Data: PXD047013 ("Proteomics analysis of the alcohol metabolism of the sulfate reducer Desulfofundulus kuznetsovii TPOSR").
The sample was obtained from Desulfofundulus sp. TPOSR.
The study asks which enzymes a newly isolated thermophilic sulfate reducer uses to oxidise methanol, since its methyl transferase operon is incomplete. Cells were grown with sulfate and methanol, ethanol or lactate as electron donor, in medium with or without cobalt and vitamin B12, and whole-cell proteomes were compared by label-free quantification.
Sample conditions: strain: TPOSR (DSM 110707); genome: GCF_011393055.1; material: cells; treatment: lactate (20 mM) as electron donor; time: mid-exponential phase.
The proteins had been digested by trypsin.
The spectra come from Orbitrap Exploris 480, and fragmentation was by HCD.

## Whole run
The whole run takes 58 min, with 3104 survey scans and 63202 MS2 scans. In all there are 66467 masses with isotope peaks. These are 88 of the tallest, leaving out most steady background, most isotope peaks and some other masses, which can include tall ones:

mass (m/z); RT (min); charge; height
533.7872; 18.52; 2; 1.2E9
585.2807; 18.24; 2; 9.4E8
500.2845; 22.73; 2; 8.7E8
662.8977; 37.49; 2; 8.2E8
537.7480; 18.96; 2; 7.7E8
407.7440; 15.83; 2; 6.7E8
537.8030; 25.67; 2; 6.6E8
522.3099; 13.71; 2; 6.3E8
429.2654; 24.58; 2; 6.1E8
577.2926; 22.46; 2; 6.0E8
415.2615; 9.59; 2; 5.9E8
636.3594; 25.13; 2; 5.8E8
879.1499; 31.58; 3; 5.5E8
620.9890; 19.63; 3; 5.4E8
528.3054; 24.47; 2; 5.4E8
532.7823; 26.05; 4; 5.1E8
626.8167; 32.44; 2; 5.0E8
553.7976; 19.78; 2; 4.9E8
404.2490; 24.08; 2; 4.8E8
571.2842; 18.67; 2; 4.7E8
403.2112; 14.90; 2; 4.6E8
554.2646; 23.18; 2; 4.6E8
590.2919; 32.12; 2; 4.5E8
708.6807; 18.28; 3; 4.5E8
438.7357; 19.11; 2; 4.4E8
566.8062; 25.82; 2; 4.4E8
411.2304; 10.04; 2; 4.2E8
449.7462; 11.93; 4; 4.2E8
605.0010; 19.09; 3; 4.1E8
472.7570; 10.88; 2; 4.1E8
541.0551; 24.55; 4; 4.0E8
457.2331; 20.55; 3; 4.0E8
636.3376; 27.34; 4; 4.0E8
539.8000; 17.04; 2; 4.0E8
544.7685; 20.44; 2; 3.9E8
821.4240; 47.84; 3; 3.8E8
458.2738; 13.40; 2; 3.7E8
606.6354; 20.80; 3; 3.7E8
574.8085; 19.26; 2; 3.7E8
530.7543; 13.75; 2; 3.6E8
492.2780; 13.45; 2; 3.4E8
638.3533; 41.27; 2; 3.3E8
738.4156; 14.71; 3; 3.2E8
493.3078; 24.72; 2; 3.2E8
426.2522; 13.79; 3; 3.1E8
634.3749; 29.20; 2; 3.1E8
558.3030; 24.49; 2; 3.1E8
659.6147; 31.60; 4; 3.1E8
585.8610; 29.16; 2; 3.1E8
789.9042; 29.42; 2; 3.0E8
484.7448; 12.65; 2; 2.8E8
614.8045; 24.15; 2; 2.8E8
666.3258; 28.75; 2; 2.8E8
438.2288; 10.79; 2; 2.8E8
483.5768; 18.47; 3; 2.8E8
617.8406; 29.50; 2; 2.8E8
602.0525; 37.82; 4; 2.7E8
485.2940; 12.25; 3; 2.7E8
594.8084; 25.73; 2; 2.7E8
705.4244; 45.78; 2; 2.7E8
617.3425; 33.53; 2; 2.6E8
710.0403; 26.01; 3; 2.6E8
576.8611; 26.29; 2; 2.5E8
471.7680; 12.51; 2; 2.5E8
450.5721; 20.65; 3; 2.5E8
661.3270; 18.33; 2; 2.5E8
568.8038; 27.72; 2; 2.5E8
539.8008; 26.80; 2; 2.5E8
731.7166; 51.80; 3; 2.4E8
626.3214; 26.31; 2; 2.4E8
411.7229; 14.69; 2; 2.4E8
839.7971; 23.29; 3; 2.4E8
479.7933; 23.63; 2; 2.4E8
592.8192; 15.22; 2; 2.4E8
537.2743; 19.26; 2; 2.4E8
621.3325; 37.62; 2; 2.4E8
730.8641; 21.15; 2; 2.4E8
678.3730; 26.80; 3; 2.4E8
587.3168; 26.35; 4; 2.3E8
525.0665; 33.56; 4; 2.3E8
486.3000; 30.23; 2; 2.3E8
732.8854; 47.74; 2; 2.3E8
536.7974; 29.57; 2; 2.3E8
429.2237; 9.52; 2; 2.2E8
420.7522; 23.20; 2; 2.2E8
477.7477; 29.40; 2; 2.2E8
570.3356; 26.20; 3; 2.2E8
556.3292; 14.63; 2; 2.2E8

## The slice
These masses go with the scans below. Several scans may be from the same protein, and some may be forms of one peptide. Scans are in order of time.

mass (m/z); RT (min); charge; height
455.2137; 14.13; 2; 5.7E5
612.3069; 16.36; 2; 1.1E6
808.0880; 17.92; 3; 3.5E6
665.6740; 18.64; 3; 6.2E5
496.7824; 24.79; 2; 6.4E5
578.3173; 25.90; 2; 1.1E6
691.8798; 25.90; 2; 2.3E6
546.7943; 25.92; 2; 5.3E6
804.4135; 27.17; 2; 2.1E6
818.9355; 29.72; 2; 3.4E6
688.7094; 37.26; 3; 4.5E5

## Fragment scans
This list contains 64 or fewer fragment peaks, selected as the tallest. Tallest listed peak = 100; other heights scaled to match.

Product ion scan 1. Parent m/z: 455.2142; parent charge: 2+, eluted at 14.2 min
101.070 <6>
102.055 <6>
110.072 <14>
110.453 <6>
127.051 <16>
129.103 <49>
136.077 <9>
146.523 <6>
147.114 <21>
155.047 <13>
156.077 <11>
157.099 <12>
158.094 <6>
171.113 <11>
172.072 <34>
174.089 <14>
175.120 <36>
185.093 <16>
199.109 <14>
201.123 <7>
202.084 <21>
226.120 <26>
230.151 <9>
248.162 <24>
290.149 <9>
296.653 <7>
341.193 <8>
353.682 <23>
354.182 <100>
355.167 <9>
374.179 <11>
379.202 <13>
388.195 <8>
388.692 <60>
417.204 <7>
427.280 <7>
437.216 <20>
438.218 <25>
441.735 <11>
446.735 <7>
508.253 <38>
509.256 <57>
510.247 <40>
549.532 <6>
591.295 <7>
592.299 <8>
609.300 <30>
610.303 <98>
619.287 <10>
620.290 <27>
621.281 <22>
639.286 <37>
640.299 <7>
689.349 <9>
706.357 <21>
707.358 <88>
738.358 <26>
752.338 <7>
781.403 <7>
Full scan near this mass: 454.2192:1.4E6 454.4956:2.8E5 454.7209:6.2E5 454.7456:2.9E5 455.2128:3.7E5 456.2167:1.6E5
What it could be:
#1 GNVEMMTK, 99%
Protein: Stage 0 sporulation protein A homolog (SAMN02745219_02223, A0A1M6I6U1, Desulfofundulus thermosubterraneus)
Annotation: y1 +K (147.114), y2 +T (248.162), y3 +M (379.202), y4 +M (510.247), y5 +E (639.286), y6 +V (738.358), b2 +GN (172.072), y1-H2O (129.103), y2-H2O (230.151), y5-H2O (621.281), b2-NH3 (155.047), immonium E (102.055)
Probably co-isolated: GGSPTAFDR/2 at m/z 454.22, with y1 (175.120), b3 (202.084), y2 (290.149), y3 (437.216), y4 (508.253), y5 (609.300), y6 (706.357)

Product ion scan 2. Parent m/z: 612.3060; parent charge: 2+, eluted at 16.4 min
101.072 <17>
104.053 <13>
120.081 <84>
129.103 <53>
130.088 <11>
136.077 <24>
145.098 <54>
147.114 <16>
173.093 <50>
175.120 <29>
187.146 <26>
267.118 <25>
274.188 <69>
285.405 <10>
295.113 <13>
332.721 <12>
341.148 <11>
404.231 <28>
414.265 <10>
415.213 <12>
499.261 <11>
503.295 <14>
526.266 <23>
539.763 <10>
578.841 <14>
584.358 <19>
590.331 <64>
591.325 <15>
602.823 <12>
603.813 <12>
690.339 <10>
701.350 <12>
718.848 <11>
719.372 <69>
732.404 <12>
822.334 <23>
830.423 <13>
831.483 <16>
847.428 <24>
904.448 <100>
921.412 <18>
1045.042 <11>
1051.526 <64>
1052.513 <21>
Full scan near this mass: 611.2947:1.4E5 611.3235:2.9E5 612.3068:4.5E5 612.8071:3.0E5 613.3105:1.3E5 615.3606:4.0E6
What it could be:
#1 TAFGQESVTQR, 99%
Protein: Stage 0 sporulation protein A homolog (SAMN02745219_02223, A0A1M6I6U1, Desulfofundulus thermosubterraneus)
Annotation: y1 +R (175.120), y3 +TQ (404.231), y4 +V (503.295), y5 +S (590.331), y6 +E (719.372), y7 +Q (847.428), y8 +G (904.448), y9 +F (1051.526), y9 2+ (526.266), b2 +TA (173.093), y6-H2O (701.350), y7-H2O 2+ (415.213), a2 (145.098), immonium Q (101.072), immonium F (120.081)

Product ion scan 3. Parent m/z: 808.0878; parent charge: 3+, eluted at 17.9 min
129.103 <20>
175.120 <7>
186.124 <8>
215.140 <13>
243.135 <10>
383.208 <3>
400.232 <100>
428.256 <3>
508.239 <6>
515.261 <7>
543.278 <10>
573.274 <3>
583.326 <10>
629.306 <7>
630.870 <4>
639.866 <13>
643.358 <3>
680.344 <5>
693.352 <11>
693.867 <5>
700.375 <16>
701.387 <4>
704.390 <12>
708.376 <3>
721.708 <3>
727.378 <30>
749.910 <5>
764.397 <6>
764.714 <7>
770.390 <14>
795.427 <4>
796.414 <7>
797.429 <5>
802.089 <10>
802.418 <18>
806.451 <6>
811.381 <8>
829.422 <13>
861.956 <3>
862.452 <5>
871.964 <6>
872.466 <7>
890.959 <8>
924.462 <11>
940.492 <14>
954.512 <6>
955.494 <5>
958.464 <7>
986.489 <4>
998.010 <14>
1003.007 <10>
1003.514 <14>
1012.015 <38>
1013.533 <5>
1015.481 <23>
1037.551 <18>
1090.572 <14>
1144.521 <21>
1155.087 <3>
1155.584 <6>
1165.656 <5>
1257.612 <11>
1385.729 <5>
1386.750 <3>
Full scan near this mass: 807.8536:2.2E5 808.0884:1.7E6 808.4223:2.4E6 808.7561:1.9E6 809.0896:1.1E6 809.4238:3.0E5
What it could be:
#1 IEGKDHMLIKIEGEEGKDPQR, 99%
Protein: Phenylacetate-coenzyme A ligase (SAMN02745219_00225, A0A1M6APC6, Desulfofundulus thermosubterraneus)
Annotation: y1 +R (175.120), y3 +PQ (400.232), y4 +D (515.261), y5 +K (643.358), y6 +G (700.375), y7 +E (829.422), y8 +E (958.464), y9 +G (1015.481), y9 2+ (508.239), y10 +E (1144.521), y11 +I (1257.612), y11 2+ (629.306), y12 +K (1385.729), y12 2+ (693.352), y13 2+ +I (749.910), y14 2+ +L (806.451), y15 2+ +M (871.964), y16 2+ +H (940.492), y17 2+ +D (998.010), y18 3+ +K (708.376), y19 2+ +G (1090.572), y19 3+ (727.378), y20 2+ +E (1155.087), y20 3+ (770.390), b2 +IE (243.135), b4 +GK (428.256), b5 +D (543.278), b6 +H (680.344), b7 +M (811.381), b8 +L (924.462), b9 +I (1037.551), b10 +K (1165.656), b10 2+ (583.326), b11 2+ +I (639.866), b12 2+ +E (704.390), b14 2+ +GE (797.429), b15 2+ +E (861.956), b17 2+ +GK (954.512), b18 2+ +D (1012.015), y3-NH3 (383.208), b11-H2O 2+ (630.870), b18-H2O 2+ (1003.007), b18-NH3 2+ (1003.514), a2 (215.140), parent-H2O 3+ (802.089), parent-NH3 3+ (802.418), int GK (186.124), b15 2+ isotope (862.452), y15 2+ isotope (872.466), y20 2+ isotope (1155.584)

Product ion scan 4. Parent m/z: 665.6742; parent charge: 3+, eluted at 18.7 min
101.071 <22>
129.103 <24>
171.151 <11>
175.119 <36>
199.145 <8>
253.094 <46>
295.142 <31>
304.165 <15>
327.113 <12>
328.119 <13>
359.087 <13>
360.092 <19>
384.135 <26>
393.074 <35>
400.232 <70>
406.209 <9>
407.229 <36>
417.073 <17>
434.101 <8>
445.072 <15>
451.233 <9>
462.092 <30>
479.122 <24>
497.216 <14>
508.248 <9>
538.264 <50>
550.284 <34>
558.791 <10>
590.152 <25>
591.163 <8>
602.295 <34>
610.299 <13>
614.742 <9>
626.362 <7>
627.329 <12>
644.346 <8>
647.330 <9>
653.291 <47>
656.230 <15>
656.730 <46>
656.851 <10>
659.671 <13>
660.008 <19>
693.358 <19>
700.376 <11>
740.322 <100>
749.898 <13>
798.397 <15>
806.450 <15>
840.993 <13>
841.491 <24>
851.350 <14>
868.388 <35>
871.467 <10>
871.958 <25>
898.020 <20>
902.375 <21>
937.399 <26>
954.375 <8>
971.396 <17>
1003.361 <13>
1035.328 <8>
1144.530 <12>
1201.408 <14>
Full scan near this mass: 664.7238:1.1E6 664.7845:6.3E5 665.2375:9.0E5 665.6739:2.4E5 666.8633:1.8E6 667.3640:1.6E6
Compared with scan 3, the neutral mass is about 427.24 Da lighter. The peaks in common include that scan's y3, y6, y9 2+, y10, y12 2+, y13 2+, y14 2+ and y15 2+. Moved by the same mass, divided by the ion's charge: scan 3's b7 to 384.135 (b3 here), b8 to 497.216 (b4 here), b9 to 610.299 (b5 here), b18 2+ to 798.397 (b14 2+ here).
What it could be:
#1 DHMLIKIEGEEGKDPQR, 99%
Protein: Phenylacetate-coenzyme A ligase (SAMN02745219_00225, A0A1M6APC6, Desulfofundulus thermosubterraneus)
Annotation: y1 +R (175.119), y3 +PQ (400.232), y6 +GKD (700.376), y9 2+ +GEE (508.248), y10 +E (1144.530), y12 2+ +KI (693.358), y13 2+ +I (749.898), y14 2+ +L (806.450), y15 2+ +M (871.958), y16 3+ +H (627.329), b2 +DH (253.094), b3 +M (384.135), b4 +L (497.216), b5 +I (610.299), b14 2+ (798.397), y7-H2O 2+ (406.209), parent-H2O 3+ (659.671), immonium Q (101.071), parent-H2O 3+ isotope (660.008)

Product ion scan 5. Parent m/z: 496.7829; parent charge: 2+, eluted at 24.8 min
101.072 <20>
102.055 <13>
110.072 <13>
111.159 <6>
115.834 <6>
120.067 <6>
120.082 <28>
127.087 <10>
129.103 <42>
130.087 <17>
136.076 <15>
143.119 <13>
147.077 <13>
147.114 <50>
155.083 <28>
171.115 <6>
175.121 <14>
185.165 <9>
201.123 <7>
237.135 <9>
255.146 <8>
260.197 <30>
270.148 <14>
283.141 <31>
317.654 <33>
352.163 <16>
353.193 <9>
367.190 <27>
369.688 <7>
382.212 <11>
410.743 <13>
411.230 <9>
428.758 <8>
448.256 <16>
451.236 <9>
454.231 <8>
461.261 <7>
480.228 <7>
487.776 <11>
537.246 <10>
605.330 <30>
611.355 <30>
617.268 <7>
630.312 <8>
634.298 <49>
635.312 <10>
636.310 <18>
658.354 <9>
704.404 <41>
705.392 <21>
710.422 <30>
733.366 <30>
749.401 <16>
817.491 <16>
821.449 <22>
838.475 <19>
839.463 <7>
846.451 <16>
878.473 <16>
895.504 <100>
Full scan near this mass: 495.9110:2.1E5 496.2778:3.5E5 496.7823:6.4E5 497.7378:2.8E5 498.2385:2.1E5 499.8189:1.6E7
What it could be:
#1 PGQVDHVLK, 99%
Protein: Phenylacetate-coenzyme A ligase (SAMN02745219_00225, A0A1M6APC6, Desulfofundulus thermosubterraneus)
Annotation: y1 +K (147.114), y2 +L (260.197), y5 +DHV (611.355), y6 +V (710.422), y7 +Q (838.475), y8 +G (895.504), y8 2+ (448.256), b2 +PG (155.083), b3 +Q (283.141), b4 +V (382.212), b6 +DH (634.298), b6 2+ (317.654), b7 +V (733.366), b7 2+ (367.190), b8 +L (846.451), y1-H2O (129.103), y1-NH3 (130.087), y7-NH3 (821.449), y7-H2O 2+ (410.743), y7-NH3 2+ (411.230), y8-NH3 (878.473), b6-NH3 (617.268), a2 (127.087), a3 (255.146), parent-H2O 2+ (487.776), int HV (237.135), int VDH (352.163), int VDHV (451.236), immonium Q (101.072), immonium H (110.072)

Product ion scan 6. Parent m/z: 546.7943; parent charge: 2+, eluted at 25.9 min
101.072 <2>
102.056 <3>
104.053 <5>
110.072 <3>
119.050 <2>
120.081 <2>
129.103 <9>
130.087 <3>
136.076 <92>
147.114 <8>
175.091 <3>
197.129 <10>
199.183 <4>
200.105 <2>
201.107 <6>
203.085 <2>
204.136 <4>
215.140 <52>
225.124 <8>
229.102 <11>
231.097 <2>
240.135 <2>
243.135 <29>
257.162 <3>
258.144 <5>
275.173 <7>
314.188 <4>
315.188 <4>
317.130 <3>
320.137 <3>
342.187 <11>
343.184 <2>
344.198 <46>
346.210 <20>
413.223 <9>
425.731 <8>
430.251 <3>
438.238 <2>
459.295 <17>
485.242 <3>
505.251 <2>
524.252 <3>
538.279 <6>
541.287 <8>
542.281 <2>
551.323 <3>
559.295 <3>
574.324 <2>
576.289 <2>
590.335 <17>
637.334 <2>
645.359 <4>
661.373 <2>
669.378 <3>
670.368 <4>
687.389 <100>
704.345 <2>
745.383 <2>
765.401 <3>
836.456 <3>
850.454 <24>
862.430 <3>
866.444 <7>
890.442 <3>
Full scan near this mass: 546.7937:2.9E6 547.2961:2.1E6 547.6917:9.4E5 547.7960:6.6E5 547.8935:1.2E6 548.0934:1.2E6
What it could be:
#1 ELYPMIAQK, 99%
Protein: Stage 0 sporulation protein A homolog (SAMN02745219_02223, A0A1M6I6U1, Desulfofundulus thermosubterraneus)
Annotation: y1 +K (147.114), y2 +Q (275.173), y3 +A (346.210), y4 +I (459.295), y5 +M (590.335), y6 +P (687.389), y6 2+ (344.198), y7 +Y (850.454), y7 2+ (425.731), b2 +EL (243.135), y1-H2O (129.103), y1-NH3 (130.087), y2-H2O (257.162), y2-NH3 (258.144), y6-NH3 (670.368), b2-H2O (225.124), b4-H2O (485.242), a1 (102.056), a2 (215.140), parent-NH3 2+ (538.279), int AQ (200.105), int PM-CO (201.107), int PM (229.102), int PMI (342.187), int PMIA (413.223), int LYPM (505.251), int PMIAQ (541.287), immonium Q (101.072), immonium M (104.053), immonium Y (136.076)

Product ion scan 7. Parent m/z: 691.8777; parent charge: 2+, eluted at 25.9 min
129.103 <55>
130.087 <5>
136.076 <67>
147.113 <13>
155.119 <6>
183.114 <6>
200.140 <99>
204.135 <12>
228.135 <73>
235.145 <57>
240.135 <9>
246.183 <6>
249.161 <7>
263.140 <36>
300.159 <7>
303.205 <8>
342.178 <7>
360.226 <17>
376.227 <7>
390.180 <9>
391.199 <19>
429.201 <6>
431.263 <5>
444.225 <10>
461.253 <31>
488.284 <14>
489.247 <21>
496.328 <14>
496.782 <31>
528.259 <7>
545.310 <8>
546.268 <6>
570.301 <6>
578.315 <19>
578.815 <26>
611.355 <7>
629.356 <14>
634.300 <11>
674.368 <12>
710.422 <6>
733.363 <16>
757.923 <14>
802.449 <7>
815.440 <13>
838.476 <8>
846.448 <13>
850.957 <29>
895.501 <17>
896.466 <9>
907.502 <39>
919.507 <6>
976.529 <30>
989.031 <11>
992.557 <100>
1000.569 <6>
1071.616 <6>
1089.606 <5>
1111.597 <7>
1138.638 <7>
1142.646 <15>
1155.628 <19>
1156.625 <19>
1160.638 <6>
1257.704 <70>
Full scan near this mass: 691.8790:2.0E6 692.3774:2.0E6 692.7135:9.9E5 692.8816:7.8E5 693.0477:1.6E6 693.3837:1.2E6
Against scan 5, this peptide measures about 390.19 Da heavier. Recurring here: that scan's y1, y5, y6, y7 and y8.
What it could be:
#1 NIYPGQVDHVLK, 99%
Protein: Phenylacetate-coenzyme A ligase (SAMN02745219_00225, A0A1M6APC6, Desulfofundulus thermosubterraneus)
Annotation: y1 +K (147.113), y4 +HVL (496.328), y5 +D (611.355), y6 +V (710.422), y7 +Q (838.476), y8 +G (895.501), y9 +P (992.557), y9 2+ (496.782), y10 +Y (1155.628), y10 2+ (578.315), b2 +NI (228.135), b3 +Y (391.199), y1-H2O (129.103), y1-NH3 (130.087), a2 (200.140), int PGQVDH (634.300), immonium Y (136.076), y10 2+ isotope (578.815), y10 isotope (1156.625)

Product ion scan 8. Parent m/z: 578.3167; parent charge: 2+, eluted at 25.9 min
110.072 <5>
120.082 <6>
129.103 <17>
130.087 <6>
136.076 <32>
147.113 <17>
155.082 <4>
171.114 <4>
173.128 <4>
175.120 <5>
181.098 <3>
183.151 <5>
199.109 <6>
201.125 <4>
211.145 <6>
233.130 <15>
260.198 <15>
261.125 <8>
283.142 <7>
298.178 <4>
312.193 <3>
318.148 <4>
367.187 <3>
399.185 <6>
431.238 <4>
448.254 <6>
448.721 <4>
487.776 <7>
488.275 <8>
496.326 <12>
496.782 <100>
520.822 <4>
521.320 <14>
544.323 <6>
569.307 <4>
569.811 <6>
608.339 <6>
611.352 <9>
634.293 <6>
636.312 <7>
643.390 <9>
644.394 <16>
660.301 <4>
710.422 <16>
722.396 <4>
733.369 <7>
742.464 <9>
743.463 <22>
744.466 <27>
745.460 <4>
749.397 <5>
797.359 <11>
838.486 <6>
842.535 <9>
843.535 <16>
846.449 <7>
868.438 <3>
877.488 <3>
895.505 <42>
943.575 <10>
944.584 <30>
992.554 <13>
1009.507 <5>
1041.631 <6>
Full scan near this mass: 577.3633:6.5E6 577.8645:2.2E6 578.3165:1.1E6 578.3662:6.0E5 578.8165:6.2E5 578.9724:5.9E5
Relative to scan 5, this peptide measures about 163.07 Da heavier. The peaks in common include scan 5's y1, y2, y5, y6, y7, y8 and y8 2+. Shifted by that mass, divided by the ion's charge: that scan's b2 to 318.148 (b3 here), b6 to 797.359 (b7 here), b6 2+ to 399.185 (b7 2+ here), b7 2+ to 448.721 (b8 2+ here), b8 to 1009.507 (b9 here).
What it could be:
#1 YPGQVDHVLK, 99%
Protein: Phenylacetate-coenzyme A ligase (SAMN02745219_00225, A0A1M6APC6, Desulfofundulus thermosubterraneus)
Annotation: y1 +K (147.113), y2 +L (260.198), y4 +HV (496.326), y5 +D (611.352), y6 +V (710.422), y7 +Q (838.486), y8 +G (895.505), y8 2+ (448.254), y9 +P (992.554), y9 2+ (496.782), b2 +YP (261.125), b3 +G (318.148), b6 +QVD (660.301), b7 +H (797.359), b7 2+ (399.185), b8 2+ +V (448.721), b9 +L (1009.507), y1-H2O (129.103), y1-NH3 (130.087), y8-H2O (877.488), y9-H2O 2+ (487.776), y9-NH3 2+ (488.275), a2 (233.130), parent-H2O 2+ (569.307), int PG (155.082), int PGQ (283.142), int PGQVDH (634.293), immonium H (110.072), immonium Y (136.076), parent-H2O 2+ isotope (569.811)

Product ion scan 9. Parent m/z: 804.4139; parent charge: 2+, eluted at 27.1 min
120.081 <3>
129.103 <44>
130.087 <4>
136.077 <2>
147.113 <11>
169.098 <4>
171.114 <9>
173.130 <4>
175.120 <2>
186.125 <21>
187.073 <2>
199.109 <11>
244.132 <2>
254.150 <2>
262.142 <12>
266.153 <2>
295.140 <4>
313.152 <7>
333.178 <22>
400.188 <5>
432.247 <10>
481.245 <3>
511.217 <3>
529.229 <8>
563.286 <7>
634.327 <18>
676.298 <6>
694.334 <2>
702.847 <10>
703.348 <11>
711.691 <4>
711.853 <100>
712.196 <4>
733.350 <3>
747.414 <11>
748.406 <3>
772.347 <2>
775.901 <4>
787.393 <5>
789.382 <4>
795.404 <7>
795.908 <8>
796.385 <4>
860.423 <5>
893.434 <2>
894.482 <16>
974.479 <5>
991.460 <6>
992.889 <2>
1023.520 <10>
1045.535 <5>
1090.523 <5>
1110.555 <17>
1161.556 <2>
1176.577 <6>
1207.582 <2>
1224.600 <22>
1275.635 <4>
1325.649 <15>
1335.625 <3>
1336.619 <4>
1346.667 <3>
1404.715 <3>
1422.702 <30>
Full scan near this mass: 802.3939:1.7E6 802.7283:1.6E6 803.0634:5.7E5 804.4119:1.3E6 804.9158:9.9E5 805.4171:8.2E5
What it could be:
#1 GKPTNSEFIAMVADK, 99%
Protein: Stage 0 sporulation protein A homolog (SAMN02745219_02223, A0A1M6I6U1, Desulfofundulus thermosubterraneus)
Annotation: y1 +K (147.113), y2 +D (262.142), y3 +A (333.178), y4 +V (432.247), y5 +M (563.286), y6 +A (634.327), y7 +I (747.414), y8 +F (894.482), y9 +E (1023.520), y10 +S (1110.555), y11 +N (1224.600), y12 +T (1325.649), y13 +P (1422.702), y13 2+ (711.853), y14 2+ +K (775.901), b2 +GK (186.125), b10 (1045.535), b11 +M (1176.577), b12 +V (1275.635), y1-H2O (129.103), y1-NH3 (130.087), y2-H2O (244.132), y11-NH3 (1207.582), y13-H2O 2+ (702.847), y13-NH3 2+ (703.348), b2-NH3 (169.098), b3-NH3 (266.153), b5-NH3 (481.245), parent-H2O 2+ (795.404), parent-NH3 2+ (795.908), int VA (171.114), int AD (187.073), int PT (199.109), int PTN-H2O (295.140), int PTN (313.152), int PTNSE (529.229), int PTNSEF (676.298), immonium F (120.081)

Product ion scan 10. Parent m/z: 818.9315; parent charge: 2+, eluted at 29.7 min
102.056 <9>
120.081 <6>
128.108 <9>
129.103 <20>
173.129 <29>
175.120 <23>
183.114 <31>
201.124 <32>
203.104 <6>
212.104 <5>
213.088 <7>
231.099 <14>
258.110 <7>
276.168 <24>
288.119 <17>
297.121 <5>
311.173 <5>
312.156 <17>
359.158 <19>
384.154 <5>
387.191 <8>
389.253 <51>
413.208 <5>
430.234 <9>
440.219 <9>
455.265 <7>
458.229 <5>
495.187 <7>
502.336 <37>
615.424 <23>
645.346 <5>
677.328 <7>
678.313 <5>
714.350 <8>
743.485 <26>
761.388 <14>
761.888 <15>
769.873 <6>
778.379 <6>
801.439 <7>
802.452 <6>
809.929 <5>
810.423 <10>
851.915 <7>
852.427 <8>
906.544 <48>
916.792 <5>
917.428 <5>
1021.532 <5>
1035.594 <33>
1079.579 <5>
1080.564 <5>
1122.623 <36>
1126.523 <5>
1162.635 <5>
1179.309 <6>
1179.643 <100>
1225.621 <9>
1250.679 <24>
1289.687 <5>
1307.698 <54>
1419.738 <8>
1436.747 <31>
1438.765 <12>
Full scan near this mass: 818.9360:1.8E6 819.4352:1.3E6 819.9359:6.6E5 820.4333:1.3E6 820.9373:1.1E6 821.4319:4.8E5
What it could be:
#1 VTEGAGSEYQIILTR, 99%
Protein: Phenylacetate-coenzyme A ligase (SAMN02745219_00225, A0A1M6APC6, Desulfofundulus thermosubterraneus)
Annotation: y1 +R (175.120), y2 +T (276.168), y3 +L (389.253), y4 +I (502.336), y5 +I (615.424), y6 +Q (743.485), y7 +Y (906.544), y8 +E (1035.594), y9 +S (1122.623), y10 +G (1179.643), y11 +A (1250.679), y12 +G (1307.698), y13 +E (1436.747), b2 +VT (201.124), b4 +EG (387.191), b5 +A (458.229), y12-H2O (1289.687), y12-H2O 2+ (645.346), y13-NH3 (1419.738), b2-H2O (183.114), b3-H2O (312.156), b5-H2O (440.219), a2 (173.129), a5 (430.234), parent-H2O 2+ (809.929), parent-NH3 2+ (810.423), int TE-CO (203.104), int TE-H2O (213.088), int TE (231.099), int EGA (258.110), int TEG (288.119), int TEGA (359.158), immonium E (102.056)

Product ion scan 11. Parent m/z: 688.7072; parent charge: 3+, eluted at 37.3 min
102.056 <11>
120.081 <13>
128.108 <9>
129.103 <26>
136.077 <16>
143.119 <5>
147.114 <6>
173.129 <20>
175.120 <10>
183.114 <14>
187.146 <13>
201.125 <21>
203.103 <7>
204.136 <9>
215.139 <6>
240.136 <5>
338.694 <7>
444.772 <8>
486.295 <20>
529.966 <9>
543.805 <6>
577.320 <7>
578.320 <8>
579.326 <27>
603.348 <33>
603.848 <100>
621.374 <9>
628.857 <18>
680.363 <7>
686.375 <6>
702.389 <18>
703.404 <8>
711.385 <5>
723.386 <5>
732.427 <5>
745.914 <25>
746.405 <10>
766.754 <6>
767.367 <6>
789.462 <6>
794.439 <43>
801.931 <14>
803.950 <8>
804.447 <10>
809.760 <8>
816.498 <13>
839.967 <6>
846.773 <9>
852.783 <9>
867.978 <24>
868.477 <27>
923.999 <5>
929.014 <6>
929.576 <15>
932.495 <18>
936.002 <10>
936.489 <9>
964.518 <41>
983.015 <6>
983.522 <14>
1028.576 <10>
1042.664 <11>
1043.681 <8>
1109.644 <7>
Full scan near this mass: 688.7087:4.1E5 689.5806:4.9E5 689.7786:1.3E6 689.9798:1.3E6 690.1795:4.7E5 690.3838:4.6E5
Compared with scan 10, this peptide measures about 427.25 Da heavier. The peaks in common include scan 10's b2. Moved by the same mass: that scan's y2 to 703.404 (y6 here), y3 to 816.498 (y7 here), y4 to 929.576 (y8 here), y5 to 1042.664 (y9 here).
What it could be:
#1 VTEGAGSEYQIILTRIEGK, 99%
Protein: Phenylacetate-coenzyme A ligase (SAMN02745219_00225, A0A1M6APC6, Desulfofundulus thermosubterraneus)
Annotation: y1 +K (147.114), y2 +G (204.136), y6 (703.404), y7 +L (816.498), y8 +I (929.576), y9 +I (1042.664), y14 2+ (803.950), y16 2+ +GA (867.978), y17 2+ +E (932.495), y18 2+ +T (983.015), b2 +VT (201.125), y1-H2O (129.103), y6-NH3 (686.375), y17-NH3 2+ (923.999), b2-H2O (183.114), a2 (173.129), immonium E (102.056), immonium Y (136.077), y14 2+ isotope (804.447), y16 2+ isotope (868.477)

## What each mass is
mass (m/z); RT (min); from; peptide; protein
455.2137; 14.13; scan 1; GNVEMMTK; Stage 0 sporulation protein A homolog (A0A1M6I6U1)
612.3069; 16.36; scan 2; TAFGQESVTQR; Stage 0 sporulation protein A homolog (A0A1M6I6U1)
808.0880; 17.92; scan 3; IEGKDHMLIKIEGEEGKDPQR; Phenylacetate-coenzyme A ligase (A0A1M6APC6)
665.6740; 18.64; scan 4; DHMLIKIEGEEGKDPQR; Phenylacetate-coenzyme A ligase (A0A1M6APC6)
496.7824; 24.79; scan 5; PGQVDHVLK; Phenylacetate-coenzyme A ligase (A0A1M6APC6)
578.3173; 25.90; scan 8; YPGQVDHVLK; Phenylacetate-coenzyme A ligase (A0A1M6APC6)
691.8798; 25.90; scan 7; NIYPGQVDHVLK; Phenylacetate-coenzyme A ligase (A0A1M6APC6)
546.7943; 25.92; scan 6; ELYPMIAQK; Stage 0 sporulation protein A homolog (A0A1M6I6U1)
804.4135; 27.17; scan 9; GKPTNSEFIAMVADK; Stage 0 sporulation protein A homolog (A0A1M6I6U1)
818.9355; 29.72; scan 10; VTEGAGSEYQIILTR; Phenylacetate-coenzyme A ligase (A0A1M6APC6)
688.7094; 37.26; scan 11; VTEGAGSEYQIILTRIEGK; Phenylacetate-coenzyme A ligase (A0A1M6APC6)

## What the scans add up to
- Scans 1, 2, 6 and 9: 4 peptides of Stage 0 sporulation protein A homolog (SAMN02745219_02223, A0A1M6I6U1, Desulfofundulus thermosubterraneus). These scans cover residues 86-96, 183-191, 214-221 and 232-246 of its 254 residues.
- Scans 3, 4, 5, 7, 8, 10 and 11: 7 peptides of Phenylacetate-coenzyme A ligase (SAMN02745219_00225, A0A1M6APC6, Desulfofundulus thermosubterraneus). These scans cover residues 338-385 of its 428 residues.